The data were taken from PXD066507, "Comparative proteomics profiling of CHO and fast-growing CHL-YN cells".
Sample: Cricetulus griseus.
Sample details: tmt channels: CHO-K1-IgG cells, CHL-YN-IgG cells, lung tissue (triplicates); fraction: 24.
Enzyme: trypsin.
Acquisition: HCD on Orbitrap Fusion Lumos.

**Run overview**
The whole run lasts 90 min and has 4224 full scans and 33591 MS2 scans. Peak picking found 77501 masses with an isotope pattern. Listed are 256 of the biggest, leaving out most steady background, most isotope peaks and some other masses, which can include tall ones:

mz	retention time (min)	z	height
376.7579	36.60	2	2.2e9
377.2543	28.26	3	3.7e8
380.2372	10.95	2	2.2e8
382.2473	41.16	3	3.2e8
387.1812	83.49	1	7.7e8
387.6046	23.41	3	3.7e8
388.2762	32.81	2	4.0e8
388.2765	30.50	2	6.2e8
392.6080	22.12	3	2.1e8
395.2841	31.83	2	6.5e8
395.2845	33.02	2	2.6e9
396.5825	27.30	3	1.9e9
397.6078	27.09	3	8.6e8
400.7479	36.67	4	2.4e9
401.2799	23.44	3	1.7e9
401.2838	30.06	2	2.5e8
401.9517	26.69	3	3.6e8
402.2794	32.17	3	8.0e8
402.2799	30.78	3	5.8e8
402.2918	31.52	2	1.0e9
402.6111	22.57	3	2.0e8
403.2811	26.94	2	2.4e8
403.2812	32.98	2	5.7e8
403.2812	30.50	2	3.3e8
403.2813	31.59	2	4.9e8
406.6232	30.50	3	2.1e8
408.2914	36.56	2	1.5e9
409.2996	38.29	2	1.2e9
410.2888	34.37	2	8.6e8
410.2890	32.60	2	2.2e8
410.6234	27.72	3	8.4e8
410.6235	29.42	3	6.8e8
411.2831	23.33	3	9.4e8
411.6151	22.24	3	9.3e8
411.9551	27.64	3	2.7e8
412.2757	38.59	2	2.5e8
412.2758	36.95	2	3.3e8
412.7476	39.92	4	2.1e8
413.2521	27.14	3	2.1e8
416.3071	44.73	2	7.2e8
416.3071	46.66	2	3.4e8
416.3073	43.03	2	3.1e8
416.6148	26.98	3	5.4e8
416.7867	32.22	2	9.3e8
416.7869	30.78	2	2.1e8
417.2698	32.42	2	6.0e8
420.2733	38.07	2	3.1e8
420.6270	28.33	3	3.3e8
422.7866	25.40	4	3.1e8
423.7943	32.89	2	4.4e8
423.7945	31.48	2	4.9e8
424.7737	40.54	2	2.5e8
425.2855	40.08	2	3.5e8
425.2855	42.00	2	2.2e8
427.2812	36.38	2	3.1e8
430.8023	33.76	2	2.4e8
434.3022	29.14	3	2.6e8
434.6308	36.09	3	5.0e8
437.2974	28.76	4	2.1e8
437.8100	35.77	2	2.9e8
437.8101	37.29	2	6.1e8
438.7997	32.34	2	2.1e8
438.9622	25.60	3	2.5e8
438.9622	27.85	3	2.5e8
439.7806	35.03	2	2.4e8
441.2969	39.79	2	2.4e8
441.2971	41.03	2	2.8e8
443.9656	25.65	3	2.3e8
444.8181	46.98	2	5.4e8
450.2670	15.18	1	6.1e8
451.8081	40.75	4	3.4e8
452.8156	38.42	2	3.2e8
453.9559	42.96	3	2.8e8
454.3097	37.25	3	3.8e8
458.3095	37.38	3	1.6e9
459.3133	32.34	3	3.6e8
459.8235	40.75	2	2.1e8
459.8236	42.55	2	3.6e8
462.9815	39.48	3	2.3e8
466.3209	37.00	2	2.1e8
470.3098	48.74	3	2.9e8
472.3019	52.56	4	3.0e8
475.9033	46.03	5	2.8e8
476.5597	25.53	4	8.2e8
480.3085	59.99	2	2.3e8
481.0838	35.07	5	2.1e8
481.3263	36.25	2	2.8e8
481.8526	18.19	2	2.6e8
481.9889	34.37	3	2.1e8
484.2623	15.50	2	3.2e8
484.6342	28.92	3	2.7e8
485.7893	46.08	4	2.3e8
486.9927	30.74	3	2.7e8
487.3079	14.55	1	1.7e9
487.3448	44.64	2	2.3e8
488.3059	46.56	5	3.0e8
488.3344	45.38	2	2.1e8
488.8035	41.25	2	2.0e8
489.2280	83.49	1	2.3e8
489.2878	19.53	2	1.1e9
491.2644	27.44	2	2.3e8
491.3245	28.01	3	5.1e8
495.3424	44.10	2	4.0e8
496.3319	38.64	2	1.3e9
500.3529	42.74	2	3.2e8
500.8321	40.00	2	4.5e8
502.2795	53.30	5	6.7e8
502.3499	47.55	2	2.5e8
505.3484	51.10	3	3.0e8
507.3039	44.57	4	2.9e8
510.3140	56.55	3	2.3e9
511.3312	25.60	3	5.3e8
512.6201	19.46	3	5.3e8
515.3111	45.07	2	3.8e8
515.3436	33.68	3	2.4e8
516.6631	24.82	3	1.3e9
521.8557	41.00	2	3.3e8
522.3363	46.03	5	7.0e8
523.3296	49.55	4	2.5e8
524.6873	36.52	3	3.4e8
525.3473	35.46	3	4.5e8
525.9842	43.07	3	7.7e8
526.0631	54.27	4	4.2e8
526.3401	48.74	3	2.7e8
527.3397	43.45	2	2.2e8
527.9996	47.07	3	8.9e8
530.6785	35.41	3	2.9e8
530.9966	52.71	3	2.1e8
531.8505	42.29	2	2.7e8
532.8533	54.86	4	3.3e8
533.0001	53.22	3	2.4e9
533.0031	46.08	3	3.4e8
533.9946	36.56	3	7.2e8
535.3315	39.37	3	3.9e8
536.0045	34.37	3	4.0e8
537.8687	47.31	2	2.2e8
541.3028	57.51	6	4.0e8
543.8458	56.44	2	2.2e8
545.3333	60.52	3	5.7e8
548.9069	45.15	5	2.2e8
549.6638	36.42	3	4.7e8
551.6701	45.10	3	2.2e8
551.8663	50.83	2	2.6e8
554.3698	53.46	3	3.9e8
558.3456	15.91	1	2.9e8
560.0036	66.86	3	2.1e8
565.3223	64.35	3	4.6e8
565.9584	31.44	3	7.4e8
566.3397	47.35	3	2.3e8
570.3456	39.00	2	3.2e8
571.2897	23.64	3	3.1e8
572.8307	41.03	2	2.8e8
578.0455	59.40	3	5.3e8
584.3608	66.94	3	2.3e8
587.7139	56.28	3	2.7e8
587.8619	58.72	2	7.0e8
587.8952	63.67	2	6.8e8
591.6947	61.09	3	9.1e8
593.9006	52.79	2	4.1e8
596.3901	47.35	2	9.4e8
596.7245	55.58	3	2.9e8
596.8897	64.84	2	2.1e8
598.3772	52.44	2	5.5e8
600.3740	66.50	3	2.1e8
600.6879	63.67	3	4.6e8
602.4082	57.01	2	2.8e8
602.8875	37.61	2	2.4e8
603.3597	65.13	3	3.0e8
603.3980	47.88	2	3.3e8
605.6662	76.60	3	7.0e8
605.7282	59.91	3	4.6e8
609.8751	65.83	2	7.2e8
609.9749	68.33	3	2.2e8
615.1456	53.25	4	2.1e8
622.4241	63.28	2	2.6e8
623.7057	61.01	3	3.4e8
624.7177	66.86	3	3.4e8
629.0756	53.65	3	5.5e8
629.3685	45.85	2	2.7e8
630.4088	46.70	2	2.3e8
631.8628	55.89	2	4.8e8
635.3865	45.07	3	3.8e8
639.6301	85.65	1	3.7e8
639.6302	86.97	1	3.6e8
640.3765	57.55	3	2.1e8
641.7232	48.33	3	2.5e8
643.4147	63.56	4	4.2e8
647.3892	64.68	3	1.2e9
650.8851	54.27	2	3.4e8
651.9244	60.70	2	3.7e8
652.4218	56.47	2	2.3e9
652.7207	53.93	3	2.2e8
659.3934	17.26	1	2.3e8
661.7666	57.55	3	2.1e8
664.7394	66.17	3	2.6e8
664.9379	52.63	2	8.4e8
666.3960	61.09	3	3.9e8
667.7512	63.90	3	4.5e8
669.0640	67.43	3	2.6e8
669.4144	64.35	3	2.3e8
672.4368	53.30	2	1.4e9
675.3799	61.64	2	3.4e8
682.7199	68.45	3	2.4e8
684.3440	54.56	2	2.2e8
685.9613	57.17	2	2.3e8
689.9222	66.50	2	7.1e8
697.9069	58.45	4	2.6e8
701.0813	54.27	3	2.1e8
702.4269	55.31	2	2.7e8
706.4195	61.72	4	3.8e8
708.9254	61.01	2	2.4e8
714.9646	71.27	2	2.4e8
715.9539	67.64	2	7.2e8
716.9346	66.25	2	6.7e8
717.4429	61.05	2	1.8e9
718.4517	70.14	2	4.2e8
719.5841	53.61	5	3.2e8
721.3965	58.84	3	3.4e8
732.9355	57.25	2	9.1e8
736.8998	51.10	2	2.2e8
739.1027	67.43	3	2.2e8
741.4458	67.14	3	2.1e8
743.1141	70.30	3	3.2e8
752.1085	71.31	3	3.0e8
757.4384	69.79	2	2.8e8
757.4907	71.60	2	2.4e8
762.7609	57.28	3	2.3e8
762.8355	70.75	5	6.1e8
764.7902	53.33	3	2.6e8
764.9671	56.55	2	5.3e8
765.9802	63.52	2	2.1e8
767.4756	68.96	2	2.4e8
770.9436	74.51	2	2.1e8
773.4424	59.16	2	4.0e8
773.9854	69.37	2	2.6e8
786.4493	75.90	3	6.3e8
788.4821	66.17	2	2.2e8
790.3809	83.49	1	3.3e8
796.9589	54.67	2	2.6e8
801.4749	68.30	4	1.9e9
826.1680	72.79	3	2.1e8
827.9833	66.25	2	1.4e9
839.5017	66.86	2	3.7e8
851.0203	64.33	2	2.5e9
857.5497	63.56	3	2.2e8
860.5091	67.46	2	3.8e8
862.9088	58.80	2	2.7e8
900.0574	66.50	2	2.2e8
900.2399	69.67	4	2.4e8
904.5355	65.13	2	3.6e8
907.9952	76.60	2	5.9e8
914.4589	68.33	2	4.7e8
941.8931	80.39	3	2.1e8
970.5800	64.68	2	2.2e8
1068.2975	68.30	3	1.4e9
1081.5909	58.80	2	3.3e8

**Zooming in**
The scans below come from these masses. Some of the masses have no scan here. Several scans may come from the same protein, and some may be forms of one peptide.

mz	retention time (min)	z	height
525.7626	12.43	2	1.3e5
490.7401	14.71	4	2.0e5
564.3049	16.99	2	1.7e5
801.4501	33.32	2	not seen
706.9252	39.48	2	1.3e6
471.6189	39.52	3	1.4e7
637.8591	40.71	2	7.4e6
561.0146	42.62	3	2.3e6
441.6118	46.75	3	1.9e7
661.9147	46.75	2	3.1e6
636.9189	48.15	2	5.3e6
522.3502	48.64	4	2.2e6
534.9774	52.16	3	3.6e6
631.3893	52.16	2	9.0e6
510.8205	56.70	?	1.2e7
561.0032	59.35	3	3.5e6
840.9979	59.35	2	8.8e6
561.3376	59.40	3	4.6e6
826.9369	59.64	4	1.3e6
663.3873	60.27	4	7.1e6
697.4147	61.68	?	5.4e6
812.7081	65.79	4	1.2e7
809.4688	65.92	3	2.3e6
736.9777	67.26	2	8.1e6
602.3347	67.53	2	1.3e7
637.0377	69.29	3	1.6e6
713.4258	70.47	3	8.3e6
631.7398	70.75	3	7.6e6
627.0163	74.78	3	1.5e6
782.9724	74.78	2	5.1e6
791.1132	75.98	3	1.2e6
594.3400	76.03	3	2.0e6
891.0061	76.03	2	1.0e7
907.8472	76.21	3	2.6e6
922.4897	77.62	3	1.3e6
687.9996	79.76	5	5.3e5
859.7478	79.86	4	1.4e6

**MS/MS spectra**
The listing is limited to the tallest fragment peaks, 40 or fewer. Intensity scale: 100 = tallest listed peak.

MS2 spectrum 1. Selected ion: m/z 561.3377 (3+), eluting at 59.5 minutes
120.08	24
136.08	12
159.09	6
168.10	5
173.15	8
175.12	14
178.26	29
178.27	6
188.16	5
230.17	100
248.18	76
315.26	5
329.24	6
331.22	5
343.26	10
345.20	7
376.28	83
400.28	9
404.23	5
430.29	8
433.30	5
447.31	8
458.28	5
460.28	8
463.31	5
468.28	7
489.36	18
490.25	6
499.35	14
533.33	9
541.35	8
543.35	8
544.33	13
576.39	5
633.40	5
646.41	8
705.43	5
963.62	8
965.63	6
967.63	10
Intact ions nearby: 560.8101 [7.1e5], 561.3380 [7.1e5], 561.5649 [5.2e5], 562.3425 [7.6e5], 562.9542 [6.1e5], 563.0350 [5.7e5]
Plausible peptides: {"(tmt)-VAVFTGTASEIK(tmt) isolated at M+1": 0.99}
Explained peaks: 230.17 tag ion | 376.28 y1 | 120.08 imm F | 489.36 y2 | 499.35 b3 | 400.28 b2 | 646.41 b4 | 329.24 b1 | 705.43 y4

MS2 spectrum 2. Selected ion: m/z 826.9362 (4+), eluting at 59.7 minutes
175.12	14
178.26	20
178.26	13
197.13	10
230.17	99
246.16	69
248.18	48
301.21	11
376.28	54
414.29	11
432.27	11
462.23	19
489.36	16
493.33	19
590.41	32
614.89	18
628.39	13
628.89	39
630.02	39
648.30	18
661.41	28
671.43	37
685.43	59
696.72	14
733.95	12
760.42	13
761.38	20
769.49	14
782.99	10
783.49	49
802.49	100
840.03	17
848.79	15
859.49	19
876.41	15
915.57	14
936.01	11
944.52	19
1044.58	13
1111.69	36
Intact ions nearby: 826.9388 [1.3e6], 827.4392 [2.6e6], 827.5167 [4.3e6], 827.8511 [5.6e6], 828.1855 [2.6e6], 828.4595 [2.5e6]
Plausible peptides: {"(tmt)-ALLSLAK(tmt)GDRC(cam)EDLSVNQDLADTDAR": 0.90}
Explained peaks: 230.17 tag ion | 246.16 y2 | 630.02 b13 3+ | 761.38 y7 | 944.52 b13 2+ | 462.23 y4 | 648.30 y6 | 876.41 y8 | 848.79 b19 3+ | 175.12 y1 | 696.72 b15 3+ | 1044.58 b15 2+ | 733.95 b10-NH3 2+ | 301.21 b1 | 936.01 b13-NH3 2+ | 414.29 b2
Probable second peptide in the scan: (tmt)-TTPVK(tmt)PSSLPVIPDTIK(tmt) (3+), giving 376.28 y1 | 432.27 b2 | 489.36 y2 | 590.41 y3 | 628.39 b4 | 802.49 y5 | 915.57 y6 | 1111.69 y8

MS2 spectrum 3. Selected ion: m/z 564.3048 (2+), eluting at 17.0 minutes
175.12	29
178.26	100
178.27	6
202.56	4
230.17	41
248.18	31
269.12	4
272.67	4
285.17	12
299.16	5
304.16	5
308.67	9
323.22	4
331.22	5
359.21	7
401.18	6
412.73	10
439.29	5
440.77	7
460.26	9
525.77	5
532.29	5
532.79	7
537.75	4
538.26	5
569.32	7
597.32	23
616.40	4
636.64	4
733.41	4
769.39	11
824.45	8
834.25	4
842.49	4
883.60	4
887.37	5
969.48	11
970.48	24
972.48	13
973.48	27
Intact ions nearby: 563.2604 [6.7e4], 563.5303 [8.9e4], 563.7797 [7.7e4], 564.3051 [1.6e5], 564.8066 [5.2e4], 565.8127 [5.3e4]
Plausible peptides: {"(tmt)-ETHLNER": 0.90}
Explained peaks: 230.17 tag ion | 175.12 y1 | 597.32 b3 | 769.39 y6 | 412.73 b5 2+ | 460.26 b2 | 824.45 b5 | 359.21 b1 | 569.32 a3 | 401.18 y3-NH3 | 331.22 a1 | 304.16 y2

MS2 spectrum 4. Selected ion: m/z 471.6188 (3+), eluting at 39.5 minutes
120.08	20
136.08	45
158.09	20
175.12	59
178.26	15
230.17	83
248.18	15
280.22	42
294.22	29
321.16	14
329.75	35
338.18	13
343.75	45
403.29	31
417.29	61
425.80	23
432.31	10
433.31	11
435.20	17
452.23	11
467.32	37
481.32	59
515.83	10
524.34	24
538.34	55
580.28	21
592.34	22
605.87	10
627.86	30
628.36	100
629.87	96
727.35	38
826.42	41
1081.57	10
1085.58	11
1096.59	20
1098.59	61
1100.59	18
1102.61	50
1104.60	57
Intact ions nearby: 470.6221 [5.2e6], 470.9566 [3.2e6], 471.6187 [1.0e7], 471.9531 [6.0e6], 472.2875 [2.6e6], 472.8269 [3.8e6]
Plausible peptides: {"(tmt)-K(tmt)VFQNYR": 0.99}
Explained peaks: 230.17 tag ion | 417.29 b3 2+ | 175.12 y1 | 481.32 b4 2+ | 538.34 b5 2+ | 136.08 imm Y | 343.75 b2 2+ | 826.42 y6 | 727.35 y5 | 294.22 b1 2+ | 580.28 y4 | 158.09 y1-NH3 | 120.08 imm F | 435.20 y3-NH3 | 321.16 y2-NH3 | 338.18 y2 | 452.23 y3

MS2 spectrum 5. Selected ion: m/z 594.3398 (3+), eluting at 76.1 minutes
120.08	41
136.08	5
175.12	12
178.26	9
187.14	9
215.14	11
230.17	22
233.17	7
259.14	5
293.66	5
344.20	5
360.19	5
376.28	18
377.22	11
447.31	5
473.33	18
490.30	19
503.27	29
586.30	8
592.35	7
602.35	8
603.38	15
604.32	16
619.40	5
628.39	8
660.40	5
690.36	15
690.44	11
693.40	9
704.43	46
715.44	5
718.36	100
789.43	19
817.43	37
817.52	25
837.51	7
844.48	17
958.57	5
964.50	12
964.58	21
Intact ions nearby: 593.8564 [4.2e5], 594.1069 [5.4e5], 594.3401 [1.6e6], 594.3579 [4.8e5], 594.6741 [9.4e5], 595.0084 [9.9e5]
Plausible peptides: {"(tmt)-GTDTNVFITILTTR": 0.99}
Explained peaks: 718.36 b5 | 704.43 y6 | 120.08 imm F | 817.43 b6 | 503.27 b3 | 817.52 y7 | 230.17 tag ion | 964.58 y8 | 490.30 y4 | 789.43 a6 | 604.32 b4 | 603.38 y5 | 690.36 a5 | 964.50 b7 | 175.12 y1 | 215.14 int IT | 377.22 y3 | 187.14 int IT-CO | 586.30 b4-H2O | 259.14 y2-NH3 | 360.19 y3-NH3

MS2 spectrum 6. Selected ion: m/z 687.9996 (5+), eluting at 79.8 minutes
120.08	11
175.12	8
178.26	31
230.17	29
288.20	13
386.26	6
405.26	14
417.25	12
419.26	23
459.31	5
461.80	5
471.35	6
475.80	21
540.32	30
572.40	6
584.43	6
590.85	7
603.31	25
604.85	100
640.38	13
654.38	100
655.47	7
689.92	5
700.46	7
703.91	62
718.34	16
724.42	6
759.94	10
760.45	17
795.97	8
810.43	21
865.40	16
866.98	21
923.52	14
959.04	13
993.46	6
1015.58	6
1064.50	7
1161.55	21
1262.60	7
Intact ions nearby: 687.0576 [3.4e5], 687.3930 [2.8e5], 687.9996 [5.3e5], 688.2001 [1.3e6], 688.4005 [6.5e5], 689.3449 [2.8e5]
Plausible peptides: {"(tmt)-KALTGHLEEVVLALLK(tmt)TPAQFDADELR": 0.60, "K(tmt)ALTGHLEEVVLALLK(tmt)TPAQFDADELR": 0.35}
The fragments leave the site open.
Explained peaks, assuming the first: 604.85 b9 2+ | 654.38 b10 2+ | 703.91 b11 2+ | 540.32 b8 2+ | 230.17 tag ion | 603.31 y5 | 419.26 b6 2+ | 866.98 y13 2+ | 1161.55 y10 | 475.80 b7 2+ | 810.43 y12 2+ | 760.45 b12 2+ | 718.34 y6 | 865.40 y7 | 923.52 y14 2+ | 288.20 y2 | 959.04 y15 2+ | 417.25 y3 | 120.08 imm F | 795.97 b13 2+ | 175.12 y1 | 700.46 b5 | 1262.60 y11 | 1064.50 y9 | 655.47 int ALLK(tmt) | 471.35 int LK(tmt) | 993.46 y8 | 1015.58 y16 2+ | 584.43 int LLK(tmt) | 572.40 int LK(tmt)T | 459.31 int K(tmt)T

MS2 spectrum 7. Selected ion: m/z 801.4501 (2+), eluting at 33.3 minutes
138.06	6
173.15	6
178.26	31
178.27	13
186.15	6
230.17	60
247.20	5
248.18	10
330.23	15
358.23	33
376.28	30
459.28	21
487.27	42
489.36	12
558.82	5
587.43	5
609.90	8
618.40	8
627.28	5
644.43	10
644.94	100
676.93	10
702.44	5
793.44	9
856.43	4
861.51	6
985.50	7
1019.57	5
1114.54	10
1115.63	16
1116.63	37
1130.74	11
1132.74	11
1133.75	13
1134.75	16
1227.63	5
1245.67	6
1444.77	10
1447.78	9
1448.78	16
Plausible peptides: {"(tmt)-QEPGTNQEIK(tmt)": 0.99}
Explained peaks: 230.17 tag ion | 487.27 b2 | 358.23 b1 | 376.28 y1 | 459.28 a2 | 1115.63 y8 | 330.23 a1 | 489.36 y2 | 618.40 y3 | 627.28 int PGTNQE | 856.43 b6

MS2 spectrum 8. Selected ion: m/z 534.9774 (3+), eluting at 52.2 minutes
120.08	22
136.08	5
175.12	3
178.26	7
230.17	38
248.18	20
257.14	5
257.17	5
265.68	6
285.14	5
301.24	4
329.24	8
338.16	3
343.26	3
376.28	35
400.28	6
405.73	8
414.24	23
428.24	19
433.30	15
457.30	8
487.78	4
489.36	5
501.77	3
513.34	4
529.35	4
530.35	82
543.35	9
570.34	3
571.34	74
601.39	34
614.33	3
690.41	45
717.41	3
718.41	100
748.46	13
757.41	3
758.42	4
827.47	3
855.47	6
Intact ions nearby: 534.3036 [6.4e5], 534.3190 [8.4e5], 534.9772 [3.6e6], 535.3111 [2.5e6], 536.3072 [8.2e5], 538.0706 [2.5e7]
Plausible peptides: {"(tmt)-VAGNFHFAPGK(tmt)": 0.99}
Explained peaks: 718.41 b5 | 530.35 y3 | 571.34 b4 | 690.41 a5 | 230.17 tag ion | 376.28 y1 | 601.39 y4 | 120.08 imm F | 428.24 b6 2+ | 433.30 y2 | 748.46 y5 | 543.35 a4 | 329.24 b1 | 457.30 b3 | 400.28 b2 | 265.68 y3 2+ | 855.47 b6 | 257.14 int FH-CO | 285.14 int FH | 301.24 a1 | 614.33 b10 2+ | 827.47 a6 | 501.77 b7 2+

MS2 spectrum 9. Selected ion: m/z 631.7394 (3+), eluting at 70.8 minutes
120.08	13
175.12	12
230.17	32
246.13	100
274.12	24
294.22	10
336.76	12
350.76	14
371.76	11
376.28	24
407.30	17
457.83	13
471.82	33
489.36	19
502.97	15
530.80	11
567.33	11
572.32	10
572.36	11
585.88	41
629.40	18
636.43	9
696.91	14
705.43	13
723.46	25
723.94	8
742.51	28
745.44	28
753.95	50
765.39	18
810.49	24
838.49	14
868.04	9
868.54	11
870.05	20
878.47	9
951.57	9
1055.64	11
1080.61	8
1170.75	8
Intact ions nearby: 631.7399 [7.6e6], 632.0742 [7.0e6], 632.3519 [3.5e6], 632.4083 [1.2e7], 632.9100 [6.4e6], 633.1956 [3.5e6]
Plausible peptides: {"(tmt)-K(tmt)LLELDSFLK(tmt)": 0.99}
Explained peaks: 585.88 b6 2+ | 471.82 b4 2+ | 230.17 tag ion | 723.46 y4 | 376.28 y1 | 489.36 y2 | 629.40 b7 2+ | 407.30 b3 2+ | 350.76 b2 2+ | 838.49 y5 | 120.08 imm F | 294.22 b1 2+ | 951.57 y6 | 636.43 y3 | 1080.61 y7 | 1170.75 b6

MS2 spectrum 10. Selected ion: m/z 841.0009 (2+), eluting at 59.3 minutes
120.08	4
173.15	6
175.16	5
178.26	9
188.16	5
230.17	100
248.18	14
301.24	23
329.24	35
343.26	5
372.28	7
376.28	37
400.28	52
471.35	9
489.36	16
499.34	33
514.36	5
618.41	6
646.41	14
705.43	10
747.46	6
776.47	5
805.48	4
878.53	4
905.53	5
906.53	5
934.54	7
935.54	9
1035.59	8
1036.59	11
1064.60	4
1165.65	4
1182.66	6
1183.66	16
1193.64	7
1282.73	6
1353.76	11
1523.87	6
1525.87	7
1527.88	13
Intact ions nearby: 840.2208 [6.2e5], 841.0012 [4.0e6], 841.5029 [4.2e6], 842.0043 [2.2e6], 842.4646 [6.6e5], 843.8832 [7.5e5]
Plausible peptides: {"(tmt)-VAVFTGTASEIK(tmt)": 0.99}
Explained peaks: 230.17 tag ion | 400.28 b2 | 376.28 y1 | 329.24 b1 | 499.34 b3 | 301.24 a1 | 489.36 y2 | 646.41 b4 | 705.43 y4 | 471.35 a3 | 1035.59 y8 | 934.54 y7 | 372.28 a2 | 747.46 b5 | 618.41 y3 | 1182.66 y9 | 776.47 y5 | 905.53 b7 | 120.08 imm F

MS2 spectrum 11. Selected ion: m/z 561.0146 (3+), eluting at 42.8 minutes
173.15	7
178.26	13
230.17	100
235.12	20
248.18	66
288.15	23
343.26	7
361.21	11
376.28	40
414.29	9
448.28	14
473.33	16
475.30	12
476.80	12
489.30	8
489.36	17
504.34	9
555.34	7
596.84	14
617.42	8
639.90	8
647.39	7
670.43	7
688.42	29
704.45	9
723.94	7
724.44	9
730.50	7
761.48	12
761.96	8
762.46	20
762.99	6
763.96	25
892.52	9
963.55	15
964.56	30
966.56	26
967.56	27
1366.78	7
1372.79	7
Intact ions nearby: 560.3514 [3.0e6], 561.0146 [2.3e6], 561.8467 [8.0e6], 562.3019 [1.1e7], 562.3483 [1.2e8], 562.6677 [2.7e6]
Plausible peptides: {"(tmt)-K(tmt)FNESQIK(tmt)": 0.99}
Explained peaks: 230.17 tag ion | 376.28 y1 | 489.36 y2 | 596.84 b6 2+ | 704.45 y4 | 617.42 y3 | 489.30 b4 2+ | 555.34 prec-NH3 3+

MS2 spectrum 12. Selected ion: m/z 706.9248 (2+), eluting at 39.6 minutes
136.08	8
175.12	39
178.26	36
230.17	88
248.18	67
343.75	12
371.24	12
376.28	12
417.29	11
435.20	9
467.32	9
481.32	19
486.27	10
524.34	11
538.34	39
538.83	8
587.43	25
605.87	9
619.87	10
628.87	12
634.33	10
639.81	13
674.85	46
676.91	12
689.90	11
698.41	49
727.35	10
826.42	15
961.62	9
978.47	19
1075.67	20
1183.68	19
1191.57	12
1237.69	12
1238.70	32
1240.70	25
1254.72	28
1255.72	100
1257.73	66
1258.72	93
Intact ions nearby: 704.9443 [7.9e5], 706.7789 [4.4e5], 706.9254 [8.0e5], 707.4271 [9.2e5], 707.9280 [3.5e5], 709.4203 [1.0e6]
The same neutral mass as scan 4, in a different charge state and at about the same time. Shared peaks include scan 4's b4 2+, b5 2+, y1, y5 and y6.
Plausible peptides: {"(tmt)-K(tmt)VFQNYR": 0.99}
Explained peaks: 230.17 tag ion | 698.41 prec-NH3 2+ | 538.34 b5 2+ | 175.12 y1 | 587.43 b1 | 1075.67 b5 | 481.32 b4 2+ | 826.42 y6 | 727.35 y5 | 619.87 b6 2+ | 435.20 y3-NH3 | 961.62 b4 | 136.08 imm Y

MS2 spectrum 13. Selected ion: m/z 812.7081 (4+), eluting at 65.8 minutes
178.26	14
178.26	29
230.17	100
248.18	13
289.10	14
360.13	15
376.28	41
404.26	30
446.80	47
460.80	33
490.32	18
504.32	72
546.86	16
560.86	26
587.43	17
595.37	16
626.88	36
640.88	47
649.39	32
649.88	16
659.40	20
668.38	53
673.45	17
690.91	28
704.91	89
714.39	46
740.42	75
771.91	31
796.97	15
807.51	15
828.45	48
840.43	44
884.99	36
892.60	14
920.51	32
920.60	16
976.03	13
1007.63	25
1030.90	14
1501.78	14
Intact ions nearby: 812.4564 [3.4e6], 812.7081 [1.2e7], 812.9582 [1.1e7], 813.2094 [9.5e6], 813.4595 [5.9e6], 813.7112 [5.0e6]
Plausible peptides: {"(tmt)-K(tmt)YGISLC(cam)QAILDETK(tmt)GDYEK(tmt)": 0.99}
Explained peaks: 230.17 tag ion | 704.91 b8 2+ | 740.42 b9 2+ | 504.32 b5 2+ | 668.38 y3 | 828.45 y10 2+ | 640.88 b7 2+ | 714.39 y8 2+ | 840.43 y5 | 376.28 y1 | 884.99 y11 2+ | 460.80 b4 2+ | 920.51 y12 2+ | 771.91 y9 2+ | 404.26 b3 2+ | 560.86 b6 2+ | 1007.63 b5 | 587.43 b1 | 649.88 y7 2+ | 920.60 b4 | 360.13 int C(cam)QA | 796.97 b10 2+ | 807.51 b3 | 892.60 a4 | 289.10 int C(cam)Q | 976.03 y13-NH3 2+

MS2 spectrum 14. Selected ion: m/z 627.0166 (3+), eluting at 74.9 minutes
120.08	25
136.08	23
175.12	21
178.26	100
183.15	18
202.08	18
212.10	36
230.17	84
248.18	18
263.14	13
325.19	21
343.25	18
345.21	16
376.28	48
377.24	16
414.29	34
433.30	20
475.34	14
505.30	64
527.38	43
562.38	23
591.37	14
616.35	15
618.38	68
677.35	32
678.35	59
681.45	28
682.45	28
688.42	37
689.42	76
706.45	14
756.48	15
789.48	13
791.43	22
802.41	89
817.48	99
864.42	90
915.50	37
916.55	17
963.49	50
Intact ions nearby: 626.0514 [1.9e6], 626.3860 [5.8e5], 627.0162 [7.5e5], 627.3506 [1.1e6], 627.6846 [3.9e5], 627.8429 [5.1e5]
Plausible peptides: {"(tmt)-FQIAQVVGESTAMLR": 0.99}
Explained peaks: 817.48 b5 | 864.42 y8 | 230.17 tag ion | 689.42 b4 | 618.38 b3 | 505.30 b2 | 963.49 y9 | 120.08 imm F | 175.12 y1 | 916.55 b6 | 377.24 b1 | 789.48 a5

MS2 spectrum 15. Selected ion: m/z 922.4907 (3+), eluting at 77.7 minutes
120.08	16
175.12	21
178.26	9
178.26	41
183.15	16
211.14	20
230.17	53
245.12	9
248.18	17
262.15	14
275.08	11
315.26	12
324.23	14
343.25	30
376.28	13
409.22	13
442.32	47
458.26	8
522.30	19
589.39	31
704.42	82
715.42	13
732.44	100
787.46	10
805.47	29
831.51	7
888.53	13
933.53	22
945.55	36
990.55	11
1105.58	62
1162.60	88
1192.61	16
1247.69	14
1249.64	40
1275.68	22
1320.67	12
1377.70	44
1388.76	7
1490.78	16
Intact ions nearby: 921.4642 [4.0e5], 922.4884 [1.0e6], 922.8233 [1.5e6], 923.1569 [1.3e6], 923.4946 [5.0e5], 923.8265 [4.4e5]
Plausible peptides: {"(tmt)-IVFDTQGDGILGAGSC(cam)GGVPILFSR": 0.99}
Explained peaks: 732.44 y6 | 1162.60 b9 | 704.42 b4 | 1105.58 b8 | 230.17 tag ion | 442.32 b2 | 1377.70 y14 | 1249.64 y12 | 945.55 y9 | 589.39 b3 | 343.25 b1 | 805.47 b5 | 933.53 b6 | 1275.68 b10 | 175.12 y1 | 211.14 int PI | 522.30 y4 | 183.15 int PI-CO | 1490.78 y15 | 120.08 imm F | 1192.61 y11 | 262.15 y2 | 1247.69 a10 | 324.23 int PIL | 888.53 y8 | 409.22 y3 | 715.42 y6-NH3 | 315.26 a1 | 1320.67 y13 | 990.55 b7 | 275.08 int C(cam)GG | 787.46 b5-H2O | 245.12 y2-NH3 | 1388.76 b11 | 831.51 y7

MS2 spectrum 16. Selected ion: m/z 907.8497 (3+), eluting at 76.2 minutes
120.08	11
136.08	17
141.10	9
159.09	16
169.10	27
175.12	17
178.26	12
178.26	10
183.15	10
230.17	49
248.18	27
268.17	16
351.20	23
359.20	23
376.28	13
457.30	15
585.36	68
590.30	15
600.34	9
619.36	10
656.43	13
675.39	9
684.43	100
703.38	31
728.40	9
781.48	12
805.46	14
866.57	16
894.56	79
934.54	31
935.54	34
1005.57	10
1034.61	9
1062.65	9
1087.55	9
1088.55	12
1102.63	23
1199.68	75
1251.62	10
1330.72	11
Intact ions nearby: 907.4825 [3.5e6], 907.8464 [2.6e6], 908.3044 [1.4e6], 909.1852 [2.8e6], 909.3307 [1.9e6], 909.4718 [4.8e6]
Plausible peptides: {"(tmt)-NLQVPIPAVTEMPPTVSVFIPSR": 0.99}
Explained peaks: 684.43 b4 | 894.56 b6 | 1199.68 y11 | 585.36 b3 | 230.17 tag ion | 169.10 int PA | 1102.63 y10 | 351.20 y6-NH3 2+ | 359.20 y3 | 175.12 y1 | 268.17 int PAV | 866.57 a6 | 457.30 b2 | 805.46 y7 | 656.43 a4 | 781.48 b5 | 120.08 imm F | 1330.72 y12 | 1005.57 y9 | 619.36 y5 | 141.10 int PA-CO | 1062.65 b8 | 600.34 y11 2+

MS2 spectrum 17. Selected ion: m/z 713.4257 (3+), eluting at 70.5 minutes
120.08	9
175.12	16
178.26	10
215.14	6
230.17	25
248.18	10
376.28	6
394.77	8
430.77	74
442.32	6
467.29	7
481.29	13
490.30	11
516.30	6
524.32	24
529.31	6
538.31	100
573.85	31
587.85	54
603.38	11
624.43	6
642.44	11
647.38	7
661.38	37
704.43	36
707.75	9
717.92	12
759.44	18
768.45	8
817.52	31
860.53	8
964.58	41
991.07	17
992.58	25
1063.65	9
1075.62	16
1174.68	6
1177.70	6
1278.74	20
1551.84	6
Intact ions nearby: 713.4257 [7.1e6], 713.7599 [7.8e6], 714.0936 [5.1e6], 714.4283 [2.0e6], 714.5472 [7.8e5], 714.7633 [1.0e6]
Compared with scan 5, this peptide measures about 357.26 Da heavier. Shared peaks include that scan's y1, y4, y5, y6, y7 and y8. Moved by the same mass: that scan's b3 to 860.53 (b4 here), b5 to 1075.62 (b6 here), b6 to 1174.68 (b7 here).
Plausible peptides: {"(tmt)-K(tmt)GTDTNVFITILTTR": 0.99}
Explained peaks: 538.31 b6 2+ | 430.77 b4 2+ | 587.85 b7 2+ | 964.58 y8 | 661.38 b8 2+ | 704.43 y6 | 817.52 y7 | 230.17 tag ion | 1278.74 y11 | 759.44 b10-H2O 2+ | 1075.62 b6 | 175.12 y1 | 481.29 b5 2+ | 717.92 b9 2+ | 490.30 y4 | 603.38 y5 | 120.08 imm F | 1063.65 y9 | 707.75 prec-NH3 3+ | 768.45 b10 2+ | 860.53 b4 | 529.31 b6-H2O 2+ | 1177.70 y10 | 1551.84 y14 | 215.14 int IT | 1174.68 b7

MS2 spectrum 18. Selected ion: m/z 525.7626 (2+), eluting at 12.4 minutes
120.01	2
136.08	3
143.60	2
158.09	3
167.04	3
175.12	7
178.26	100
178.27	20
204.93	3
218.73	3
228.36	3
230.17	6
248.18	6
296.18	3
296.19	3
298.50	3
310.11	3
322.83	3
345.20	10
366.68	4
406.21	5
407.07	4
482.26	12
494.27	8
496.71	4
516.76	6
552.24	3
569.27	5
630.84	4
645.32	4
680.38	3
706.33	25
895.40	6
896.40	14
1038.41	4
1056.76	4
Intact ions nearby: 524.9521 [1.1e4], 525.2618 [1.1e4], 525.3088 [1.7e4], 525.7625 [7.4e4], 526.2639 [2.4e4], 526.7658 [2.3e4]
Plausible peptides: {"(tmt)-DHYSGSR": 0.80}
Explained peaks: 706.33 y6 | 482.26 b2 | 345.20 b1 | 175.12 y1 | 230.17 tag ion | 516.76 prec-H2O 2+ | 569.27 y5 | 406.21 y4 | 645.32 b3 | 366.68 b4 2+ | 552.24 y5-NH3 | 158.09 y1-NH3 | 136.08 imm Y

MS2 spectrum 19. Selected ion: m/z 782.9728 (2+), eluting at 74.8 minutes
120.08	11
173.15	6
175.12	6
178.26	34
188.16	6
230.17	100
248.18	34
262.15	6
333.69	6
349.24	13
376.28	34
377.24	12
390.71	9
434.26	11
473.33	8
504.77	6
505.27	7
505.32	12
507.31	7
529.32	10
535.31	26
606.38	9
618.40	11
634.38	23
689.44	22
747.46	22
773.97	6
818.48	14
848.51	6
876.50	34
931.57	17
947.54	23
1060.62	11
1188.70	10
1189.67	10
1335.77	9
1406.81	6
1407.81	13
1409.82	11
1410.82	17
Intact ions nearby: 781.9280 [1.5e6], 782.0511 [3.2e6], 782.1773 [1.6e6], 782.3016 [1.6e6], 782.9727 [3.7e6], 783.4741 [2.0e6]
Plausible peptides: {"(tmt)-FGTVLEALEK(tmt)": 0.99}
Explained peaks: 230.17 tag ion | 376.28 y1 | 876.50 b6 | 535.31 b3 | 947.54 b7 | 634.38 b4 | 747.46 b5 | 689.44 y4 | 931.57 y6 | 818.48 y5 | 349.24 a1 | 377.24 b1 | 505.32 y2 | 434.26 b2 | 618.40 y3 | 120.08 imm F | 1060.62 b8 | 1189.67 b9 | 1188.70 y9 | 606.38 a4 | 507.31 a3 | 773.97 prec-H2O 2+ | 848.51 a6

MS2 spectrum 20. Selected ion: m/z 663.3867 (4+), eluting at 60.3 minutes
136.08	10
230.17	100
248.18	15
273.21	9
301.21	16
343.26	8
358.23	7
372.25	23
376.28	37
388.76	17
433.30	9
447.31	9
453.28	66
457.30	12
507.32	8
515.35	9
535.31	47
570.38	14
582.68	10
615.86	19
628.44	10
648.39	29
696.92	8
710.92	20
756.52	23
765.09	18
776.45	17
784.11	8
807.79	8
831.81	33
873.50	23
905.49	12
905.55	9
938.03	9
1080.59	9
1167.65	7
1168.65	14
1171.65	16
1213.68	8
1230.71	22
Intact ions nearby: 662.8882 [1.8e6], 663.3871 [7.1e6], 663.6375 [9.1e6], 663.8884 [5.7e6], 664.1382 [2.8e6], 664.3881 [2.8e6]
Plausible peptides: {"(tmt)-AAYLQETGK(tmt)PLDEMLRK(tmt)": 0.99}
Explained peaks: 230.17 tag ion | 453.28 y5 2+ | 535.31 b3 | 376.28 y1 | 648.39 b4 | 372.25 b2 | 873.50 b12 2+ | 1230.71 y8 | 710.92 b9 2+ | 615.86 y8 2+ | 388.76 y4 2+ | 776.45 b5 | 301.21 b1 | 905.49 b6 | 136.08 imm Y | 628.44 y3-NH3 | 582.68 y11 3+ | 905.55 y5 | 515.35 y2-NH3 | 273.21 a1 | 507.32 a3 | 1213.68 y8-NH3 | 784.11 y16 3+

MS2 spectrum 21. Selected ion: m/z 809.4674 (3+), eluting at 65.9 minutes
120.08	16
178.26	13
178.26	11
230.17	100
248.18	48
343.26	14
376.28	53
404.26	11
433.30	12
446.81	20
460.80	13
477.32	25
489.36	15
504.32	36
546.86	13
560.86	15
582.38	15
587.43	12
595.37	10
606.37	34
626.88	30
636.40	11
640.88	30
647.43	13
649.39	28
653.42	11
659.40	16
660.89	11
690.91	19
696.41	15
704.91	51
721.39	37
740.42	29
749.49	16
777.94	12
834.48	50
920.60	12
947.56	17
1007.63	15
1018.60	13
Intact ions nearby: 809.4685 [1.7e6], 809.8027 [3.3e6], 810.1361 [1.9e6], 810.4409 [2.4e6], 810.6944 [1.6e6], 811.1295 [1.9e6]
Against scan 13, the neutral mass is about 821.42 Da lighter. Recurring here: scan 13's b4 2+, b5, b5 2+, b6 2+, b7 2+, b8 2+, b9 2+ and y1.
Plausible peptides: {"(tmt)-K(tmt)YGISLC(cam)QAILDETK(tmt)": 0.99}
Explained peaks: 230.17 tag ion | 376.28 y1 | 704.91 b8 2+ | 834.48 y5 | 721.39 y4 | 504.32 b5 2+ | 606.37 y3 | 640.88 b7 2+ | 740.42 b9 2+ | 477.32 y2 | 947.56 y6 | 560.86 b6 2+ | 1007.63 b5 | 460.80 b4 2+ | 1018.60 y7 | 587.43 b1 | 920.60 b4 | 404.26 b3 2+

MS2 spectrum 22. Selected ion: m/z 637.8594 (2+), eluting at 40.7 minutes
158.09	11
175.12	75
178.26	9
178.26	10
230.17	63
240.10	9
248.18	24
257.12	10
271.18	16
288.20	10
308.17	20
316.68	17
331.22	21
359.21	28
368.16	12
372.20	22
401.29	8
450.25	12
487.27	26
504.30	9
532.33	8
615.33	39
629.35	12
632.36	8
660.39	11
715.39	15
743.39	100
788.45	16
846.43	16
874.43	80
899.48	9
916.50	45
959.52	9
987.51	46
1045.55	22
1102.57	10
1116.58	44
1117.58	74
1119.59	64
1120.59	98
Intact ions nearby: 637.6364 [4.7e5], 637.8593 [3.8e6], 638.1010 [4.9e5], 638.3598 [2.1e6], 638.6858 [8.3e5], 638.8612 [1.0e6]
Plausible peptides: {"(tmt)-EQQQMLIR": 0.99}
Explained peaks: 743.39 b4 | 874.43 b5 | 175.12 y1 | 230.17 tag ion | 987.51 b6 | 916.50 y7 | 615.33 b3 | 359.21 b1 | 487.27 b2 | 331.22 a1 | 846.43 a5 | 271.18 y2-NH3 | 788.45 y6 | 715.39 a4 | 629.35 prec-NH3 2+ | 660.39 y5 | 158.09 y1-NH3 | 288.20 y2 | 257.12 int QQ | 959.52 a6 | 899.48 y7-NH3 | 532.33 y4 | 401.29 y3

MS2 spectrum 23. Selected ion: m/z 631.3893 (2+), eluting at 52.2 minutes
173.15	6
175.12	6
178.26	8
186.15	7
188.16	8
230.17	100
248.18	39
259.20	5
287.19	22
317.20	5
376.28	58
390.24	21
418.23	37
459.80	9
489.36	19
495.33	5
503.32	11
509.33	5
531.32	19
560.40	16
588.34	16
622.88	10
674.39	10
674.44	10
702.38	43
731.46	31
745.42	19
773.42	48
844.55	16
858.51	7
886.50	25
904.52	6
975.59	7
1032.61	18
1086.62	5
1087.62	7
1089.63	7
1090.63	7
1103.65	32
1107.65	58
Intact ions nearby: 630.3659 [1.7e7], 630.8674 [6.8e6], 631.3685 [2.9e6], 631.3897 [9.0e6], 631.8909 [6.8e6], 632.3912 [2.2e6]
Plausible peptides: {"(tmt)-GMLGNAIK(tmt)": 0.99}
Explained peaks: 230.17 tag ion | 376.28 y1 | 773.42 b6 | 702.38 b5 | 418.23 b2 | 731.46 y5 | 886.50 b7 | 287.19 b1 | 390.24 a2 | 489.36 y2 | 531.32 b3 | 745.42 a6 | 588.34 b4 | 844.55 y6 | 560.40 y3 | 503.32 a3 | 674.44 y4 | 674.39 a5 | 622.88 prec-NH3 2+ | 858.51 a7 | 975.59 y7 | 259.20 a1

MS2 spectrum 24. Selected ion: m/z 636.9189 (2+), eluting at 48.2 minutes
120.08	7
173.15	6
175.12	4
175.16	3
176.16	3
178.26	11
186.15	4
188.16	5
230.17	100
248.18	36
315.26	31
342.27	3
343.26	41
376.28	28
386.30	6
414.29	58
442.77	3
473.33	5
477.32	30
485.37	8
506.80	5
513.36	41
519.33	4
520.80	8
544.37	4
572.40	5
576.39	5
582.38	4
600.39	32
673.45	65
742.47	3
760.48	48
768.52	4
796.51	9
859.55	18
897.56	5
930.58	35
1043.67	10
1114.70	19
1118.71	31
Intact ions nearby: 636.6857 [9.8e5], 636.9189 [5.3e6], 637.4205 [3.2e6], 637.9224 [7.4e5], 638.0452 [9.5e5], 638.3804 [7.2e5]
Plausible peptides: {"(tmt)-IAVSPVTK(tmt)": 0.99}
Explained peaks: 230.17 tag ion | 673.45 y4 | 414.29 b2 | 760.48 y5 | 343.26 b1 | 513.36 b3 | 930.58 y7 | 600.39 b4 | 315.26 a1 | 477.32 y2 | 376.28 y1 | 859.55 y6 | 796.51 b6 | 485.37 a3 | 386.30 a2 | 897.56 b7 | 572.40 a4 | 576.39 y3 | 582.38 b4-H2O | 768.52 a6 | 742.47 y5-H2O

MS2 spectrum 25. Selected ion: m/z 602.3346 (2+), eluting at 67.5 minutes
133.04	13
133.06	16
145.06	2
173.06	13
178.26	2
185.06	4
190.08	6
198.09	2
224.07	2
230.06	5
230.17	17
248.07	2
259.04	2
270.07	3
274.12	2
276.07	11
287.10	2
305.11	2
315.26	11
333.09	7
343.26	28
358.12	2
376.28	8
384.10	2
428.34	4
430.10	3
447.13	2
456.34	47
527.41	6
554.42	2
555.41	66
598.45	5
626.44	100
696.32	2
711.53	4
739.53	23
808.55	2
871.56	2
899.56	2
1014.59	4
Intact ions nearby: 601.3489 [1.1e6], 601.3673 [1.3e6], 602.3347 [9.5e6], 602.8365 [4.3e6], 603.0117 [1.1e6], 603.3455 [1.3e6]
Plausible peptides: {"(tmt)-ILVALC(cam)DGN": 0.99}
Explained peaks: 626.44 b4 | 555.41 b3 | 456.34 b2 | 343.26 b1 | 739.53 b5 | 230.17 tag ion | 133.06 y1 | 173.06 y2-NH3 | 133.04 imm C(cam) | 276.07 int C(cam)D | 315.26 a1 | 333.09 int C(cam)DG | 527.41 a3 | 190.08 y2 | 598.45 a4 | 711.53 a5 | 1014.59 b7 | 428.34 a2 | 871.56 a6 | 248.07 int C(cam)D-CO | 287.10 y3-H2O | 447.13 y4-H2O | 305.11 y3 | 274.12 int LC(cam) | 899.56 b6

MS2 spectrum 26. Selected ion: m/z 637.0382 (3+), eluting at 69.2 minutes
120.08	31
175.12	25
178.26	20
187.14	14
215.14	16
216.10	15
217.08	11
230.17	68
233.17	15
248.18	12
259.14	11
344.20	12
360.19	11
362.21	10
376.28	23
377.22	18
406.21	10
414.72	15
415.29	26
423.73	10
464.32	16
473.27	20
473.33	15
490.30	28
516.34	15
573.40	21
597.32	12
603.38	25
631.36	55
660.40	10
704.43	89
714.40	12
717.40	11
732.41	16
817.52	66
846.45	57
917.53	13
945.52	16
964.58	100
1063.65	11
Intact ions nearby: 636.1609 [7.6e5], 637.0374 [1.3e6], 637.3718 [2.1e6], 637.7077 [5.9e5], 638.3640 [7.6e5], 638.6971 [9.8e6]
Compared with scan 17, this peptide measures about 229.16 Da lighter. Shared peaks include that scan's y1, y4, y5, y6, y7, y8 and y9. Shifted by that mass, divided by the ion's charge: scan 17's b4 to 631.36, b6 to 846.45, b6 2+ to 423.73, b7 to 945.52, b7 2+ to 473.27.
Plausible peptides: {"K(tmt)GTDTNVFITILTTR": 0.99}
Explained peaks: 964.58 y8 | 704.43 y6 | 230.17 tag ion | 817.52 y7 | 846.45 b6 | 631.36 b4 | 120.08 imm F | 490.30 y4 | 415.29 b2 | 603.38 y5 | 175.12 y1 | 473.27 b7 2+ | 377.22 y3 | 732.41 b5 | 945.52 b7 | 215.14 int IT | 516.34 b3 | 216.10 int TN | 414.72 b6-H2O 2+ | 187.14 int IT-CO | 917.53 a7 | 344.20 int FIT-H2O | 714.40 b5-H2O | 1063.65 y9 | 217.08 int TD | 360.19 y3-NH3 | 259.14 y2-NH3 | 362.21 int FIT | 423.73 b6 2+

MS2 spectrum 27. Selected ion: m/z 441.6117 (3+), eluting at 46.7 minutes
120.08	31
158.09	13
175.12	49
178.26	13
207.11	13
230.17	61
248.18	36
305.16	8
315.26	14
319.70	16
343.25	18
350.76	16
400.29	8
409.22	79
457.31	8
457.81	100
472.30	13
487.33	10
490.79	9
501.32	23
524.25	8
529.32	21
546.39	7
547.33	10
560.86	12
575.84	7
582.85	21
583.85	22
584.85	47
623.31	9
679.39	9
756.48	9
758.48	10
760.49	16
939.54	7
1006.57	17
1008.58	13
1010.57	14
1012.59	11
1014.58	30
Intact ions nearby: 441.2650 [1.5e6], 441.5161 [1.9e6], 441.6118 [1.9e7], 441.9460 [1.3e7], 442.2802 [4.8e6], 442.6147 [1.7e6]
Plausible peptides: {"(tmt)-LK(tmt)VDSFR": 0.99}
Explained peaks: 457.81 b4 2+ | 409.22 y3 | 230.17 tag ion | 175.12 y1 | 120.08 imm F | 501.32 b5 2+ | 343.25 b1 | 350.76 b2 2+ | 315.26 a1 | 158.09 y1-NH3 | 623.31 y5 | 490.79 y6 2+ | 400.29 b3 2+ | 524.25 y4 | 305.16 y2-NH3

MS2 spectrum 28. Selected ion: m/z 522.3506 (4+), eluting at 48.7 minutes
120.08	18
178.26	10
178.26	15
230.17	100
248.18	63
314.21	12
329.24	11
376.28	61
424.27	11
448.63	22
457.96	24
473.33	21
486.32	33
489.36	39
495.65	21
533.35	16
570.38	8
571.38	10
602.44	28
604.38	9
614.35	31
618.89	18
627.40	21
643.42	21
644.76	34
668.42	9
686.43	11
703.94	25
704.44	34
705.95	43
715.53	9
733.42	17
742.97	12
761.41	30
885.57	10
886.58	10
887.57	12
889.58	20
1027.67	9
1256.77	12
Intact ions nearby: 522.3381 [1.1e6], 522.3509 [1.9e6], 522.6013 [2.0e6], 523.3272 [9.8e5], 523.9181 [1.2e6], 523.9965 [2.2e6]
Plausible peptides: {"(tmt)-DK(tmt)K(tmt)PNTLLLK(tmt)": 0.99}
Explained peaks: 230.17 tag ion | 376.28 y1 | 489.36 y2 | 602.44 y3 | 457.96 b6 3+ | 495.65 b7 3+ | 533.35 b8 3+ | 742.97 b7 2+ | 686.43 b6 2+ | 424.27 b5 3+ | 1027.67 y7 | 715.53 y4

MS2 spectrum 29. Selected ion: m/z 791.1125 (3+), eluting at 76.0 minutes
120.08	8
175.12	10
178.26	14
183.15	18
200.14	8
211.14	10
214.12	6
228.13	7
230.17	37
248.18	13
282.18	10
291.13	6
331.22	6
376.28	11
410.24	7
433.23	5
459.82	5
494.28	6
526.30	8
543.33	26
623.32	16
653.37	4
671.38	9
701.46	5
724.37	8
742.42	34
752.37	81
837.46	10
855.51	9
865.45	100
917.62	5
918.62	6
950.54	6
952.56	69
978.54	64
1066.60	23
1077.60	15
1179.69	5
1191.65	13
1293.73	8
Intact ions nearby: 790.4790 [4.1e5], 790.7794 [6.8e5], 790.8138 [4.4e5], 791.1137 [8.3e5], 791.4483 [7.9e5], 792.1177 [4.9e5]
Plausible peptides: {"(tmt)-TYEELLVNLNPIAQPLASR isolated at M+1": 0.99}
Explained peaks: 865.45 b5 | 752.37 b4 | 952.56 y9 | 978.54 b6 | 230.17 tag ion | 742.42 y7 | 543.33 y5 | 1066.60 y10 | 183.15 int PI-CO | 623.32 b3 | 1077.60 b7 | 1191.65 b8 | 282.18 int PIA | 211.14 int PI | 175.12 y1 | 837.46 a5 | 671.38 y6 | 855.51 y8 | 724.37 a4 | 526.30 y5-NH3 | 200.14 int NL-CO | 1293.73 y12 | 410.24 int PIAQ | 228.13 int NL | 950.54 a6 | 494.28 b2 | 214.12 int VN | 331.22 b1 | 1179.69 y11 | 653.37 y6-H2O

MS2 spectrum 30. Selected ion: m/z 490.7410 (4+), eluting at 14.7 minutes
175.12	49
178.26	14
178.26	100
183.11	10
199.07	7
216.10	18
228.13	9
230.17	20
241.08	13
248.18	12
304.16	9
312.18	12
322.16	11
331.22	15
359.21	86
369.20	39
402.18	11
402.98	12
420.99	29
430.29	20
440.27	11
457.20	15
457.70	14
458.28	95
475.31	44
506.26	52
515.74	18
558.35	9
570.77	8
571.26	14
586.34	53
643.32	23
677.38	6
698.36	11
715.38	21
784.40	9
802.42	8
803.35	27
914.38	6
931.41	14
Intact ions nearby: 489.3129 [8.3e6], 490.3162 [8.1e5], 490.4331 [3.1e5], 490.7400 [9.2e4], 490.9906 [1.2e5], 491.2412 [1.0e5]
Plausible peptides: {"(tmt)-EVQESQVQC(cam)HHGHR": 0.99}
Explained peaks: 458.28 b2 | 359.21 b1 | 586.34 b3 | 506.26 y4 | 175.12 y1 | 369.20 y3 | 803.35 y6 | 643.32 y5 | 715.38 b4 | 430.29 a2 | 230.17 tag ion | 216.10 int SQ | 515.74 y8 2+ | 331.22 a1 | 931.41 y7 | 571.26 y9-NH3 2+ | 457.70 y7-NH3 2+ | 312.18 y2 | 402.18 y6 2+ | 322.16 y5 2+ | 698.36 b4-NH3 | 440.27 b2-H2O | 784.40 b5-H2O | 558.35 a3 | 228.13 int VQ | 802.42 b5 | 914.38 y7-NH3

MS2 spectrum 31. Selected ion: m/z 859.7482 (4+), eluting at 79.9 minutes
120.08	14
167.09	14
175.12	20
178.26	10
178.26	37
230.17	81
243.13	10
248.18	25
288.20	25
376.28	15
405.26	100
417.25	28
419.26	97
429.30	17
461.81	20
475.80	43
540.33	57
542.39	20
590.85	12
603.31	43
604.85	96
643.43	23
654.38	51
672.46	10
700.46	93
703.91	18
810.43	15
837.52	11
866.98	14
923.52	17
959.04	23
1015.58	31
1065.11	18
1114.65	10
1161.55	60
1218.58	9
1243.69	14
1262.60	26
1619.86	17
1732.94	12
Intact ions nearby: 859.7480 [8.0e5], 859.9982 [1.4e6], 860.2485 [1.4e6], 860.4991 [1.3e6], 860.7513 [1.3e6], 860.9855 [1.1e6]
Plausible peptides: {"K(tmt)ALTGHLEEVVLALLK(tmt)TPAQFDADELR": 0.85, "(tmt)-KALTGHLEEVVLALLK(tmt)TPAQFDADELR": 0.10}
The fragments leave the site open.
Explained peaks, assuming the first: 419.26 b6 2+ | 604.85 b9 2+ | 700.46 b5 | 230.17 tag ion | 1161.55 y10 | 540.33 b8 2+ | 654.38 b10 2+ | 603.31 y5 | 475.80 b7 2+ | 1015.58 y16 2+ | 417.25 y3 | 1262.60 y11 | 288.20 y2 | 643.43 b4 | 959.04 y15 2+ | 175.12 y1 | 542.39 b3 | 703.91 b11 2+ | 1065.11 y17 2+ | 1619.86 y12 | 923.52 y14 2+ | 429.30 b2 | 810.43 y12 2+ | 120.08 imm F | 866.98 y13 2+ | 1243.69 y20 2+ | 1732.94 y13 | 837.52 b6 | 1114.65 y18 2+ | 672.46 a5 | 243.13 int LE

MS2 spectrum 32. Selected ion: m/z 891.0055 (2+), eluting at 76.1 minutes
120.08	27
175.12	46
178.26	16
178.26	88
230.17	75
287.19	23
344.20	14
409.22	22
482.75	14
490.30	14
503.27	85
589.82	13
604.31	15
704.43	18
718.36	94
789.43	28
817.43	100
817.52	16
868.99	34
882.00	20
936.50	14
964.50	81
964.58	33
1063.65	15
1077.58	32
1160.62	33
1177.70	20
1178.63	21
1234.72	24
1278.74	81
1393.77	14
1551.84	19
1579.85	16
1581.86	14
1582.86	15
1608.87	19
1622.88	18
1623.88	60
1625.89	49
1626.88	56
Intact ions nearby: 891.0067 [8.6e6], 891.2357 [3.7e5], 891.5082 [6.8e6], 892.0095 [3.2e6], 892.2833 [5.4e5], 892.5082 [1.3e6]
The same neutral mass as scan 5, at another charge and at about the same time. Recurring here: scan 5's b5, b6, b7, y1, y4, y6, y7 and y8.
Plausible peptides: {"(tmt)-GTDTNVFITILTTR": 0.99}
Explained peaks: 817.43 b6 | 718.36 b5 | 503.27 b3 | 964.50 b7 | 1278.74 y11 | 230.17 tag ion | 175.12 y1 | 964.58 y8 | 1160.62 b9-H2O | 1077.58 b8 | 789.43 a6 | 120.08 imm F | 287.19 b1 | 1178.63 b9 | 882.00 prec-H2O 2+ | 1177.70 y10 | 704.43 y6 | 817.52 y7 | 604.31 b4 | 1063.65 y9 | 936.50 a7 | 490.30 y4 | 1393.77 y12

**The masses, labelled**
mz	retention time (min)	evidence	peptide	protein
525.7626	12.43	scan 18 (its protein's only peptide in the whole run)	(tmt)-DHYSGSR (uncertain)	DNA/RNA helicase, DEAD/DEAH box type containing protein (A0A061I2H3), if the peptide is right (rests on one peptide)
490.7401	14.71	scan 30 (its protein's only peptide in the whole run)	(tmt)-EVQESQVQC(cam)HHGHR	Arhgap31 (rests on one peptide)
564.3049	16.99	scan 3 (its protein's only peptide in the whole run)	(tmt)-ETHLNER	Kbtbd2 (rests on one peptide)
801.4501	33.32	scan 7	(tmt)-QEPGTNQEIK(tmt)	Glutathione peroxidase (G3HF60)
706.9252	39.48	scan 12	(tmt)-K(tmt)VFQNYR	Anxa1
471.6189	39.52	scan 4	(tmt)-K(tmt)VFQNYR	Anxa1
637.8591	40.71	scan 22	(tmt)-EQQQMLIR	Golgi resident protein GCP60 (A0A8C2LIF3)
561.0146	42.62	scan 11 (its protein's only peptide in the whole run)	(tmt)-K(tmt)FNESQIK(tmt)	Rho GTPase-activating protein 5 (A0A061I3B2) (rests on one peptide)
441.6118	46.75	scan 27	(tmt)-LK(tmt)VDSFR	Psme3
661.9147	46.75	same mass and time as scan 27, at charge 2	(tmt)-LK(tmt)VDSFR	Psme3
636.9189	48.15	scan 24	(tmt)-IAVSPVTK(tmt)	Nup133
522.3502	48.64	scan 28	(tmt)-DK(tmt)K(tmt)PNTLLLK(tmt)	Ptcd2
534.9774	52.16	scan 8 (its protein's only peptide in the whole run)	(tmt)-VAGNFHFAPGK(tmt)	Ergic3 (rests on one peptide)
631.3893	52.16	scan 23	(tmt)-GMLGNAIK(tmt)	Glutathione peroxidase (G3HF60)
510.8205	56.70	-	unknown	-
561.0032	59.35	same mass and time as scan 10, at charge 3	(tmt)-VAVFTGTASEIK(tmt)	Large ribosomal subunit protein uL1m (A0A9J7EZS7)
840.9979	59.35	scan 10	(tmt)-VAVFTGTASEIK(tmt)	Large ribosomal subunit protein uL1m (A0A9J7EZS7)
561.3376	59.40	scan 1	(tmt)-VAVFTGTASEIK(tmt) isolated at M+1	Large ribosomal subunit protein uL1m (A0A9J7EZS7)
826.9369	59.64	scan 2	(tmt)-ALLSLAK(tmt)GDRC(cam)EDLSVNQDLADTDAR	Anxa1
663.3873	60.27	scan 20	(tmt)-AAYLQETGK(tmt)PLDEMLRK(tmt)	Anxa1
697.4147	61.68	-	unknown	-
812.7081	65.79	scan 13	(tmt)-K(tmt)YGISLC(cam)QAILDETK(tmt)GDYEK(tmt)	Anxa1
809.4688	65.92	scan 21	(tmt)-K(tmt)YGISLC(cam)QAILDETK(tmt)	Anxa1
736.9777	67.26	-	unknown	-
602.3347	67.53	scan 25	(tmt)-ILVALC(cam)DGN	Anxa1
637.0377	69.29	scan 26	K(tmt)GTDTNVFITILTTR	Anxa1
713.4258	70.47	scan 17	(tmt)-K(tmt)GTDTNVFITILTTR	Anxa1
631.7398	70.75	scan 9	(tmt)-K(tmt)LLELDSFLK(tmt)	Psme3
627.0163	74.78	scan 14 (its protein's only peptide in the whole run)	(tmt)-FQIAQVVGESTAMLR	Nt5c3b (rests on one peptide)
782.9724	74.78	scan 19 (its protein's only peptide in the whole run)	(tmt)-FGTVLEALEK(tmt)	Cc2d1b (rests on one peptide)
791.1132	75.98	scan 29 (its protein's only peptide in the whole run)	(tmt)-TYEELLVNLNPIAQPLASR isolated at M+1	Nhp2 (rests on one peptide)
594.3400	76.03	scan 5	(tmt)-GTDTNVFITILTTR	Anxa1
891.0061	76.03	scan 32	(tmt)-GTDTNVFITILTTR	Anxa1
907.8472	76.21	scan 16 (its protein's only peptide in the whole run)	(tmt)-NLQVPIPAVTEMPPTVSVFIPSR	Ig lambda chain V-I region BL2-like protein (A0A061I0Z1) (rests on one peptide)
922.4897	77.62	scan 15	(tmt)-IVFDTQGDGILGAGSC(cam)GGVPILFSR	Nup133
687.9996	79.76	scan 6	(tmt)-KALTGHLEEVVLALLK(tmt)TPAQFDADELR (site uncertain)	Anxa1
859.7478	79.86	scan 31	K(tmt)ALTGHLEEVVLALLK(tmt)TPAQFDADELR (site uncertain)	Anxa1

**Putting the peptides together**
- Scans 2, 4, 5, 6, 12, 13, 17, 20, 21, 25, 26, 31 and 32: 9 peptides of Annexin (Anxa1, G3I5L3). These scans cover residues 82-124, 179-204, 214-228, 235-241 and 318-346 of its 346 residues.
- Scans 7 and 23: 2 peptides of Glutathione peroxidase (I79_009215, G3HF60). These scans cover residues 110-119 and 157-164 of its 199 residues.
- Scans 9 and 27: 2 peptides of Proteasome activator complex subunit 3 (Psme3, G3HLZ2). These scans cover residues 13-19 and 37-46 of its 254 residues.
- Scans 15 and 24: 2 peptides of Nuclear pore complex protein Nup133 (Nup133, A0A9J7JJ41). These scans cover residues 127-134 and 441-465 of its 1155 residues.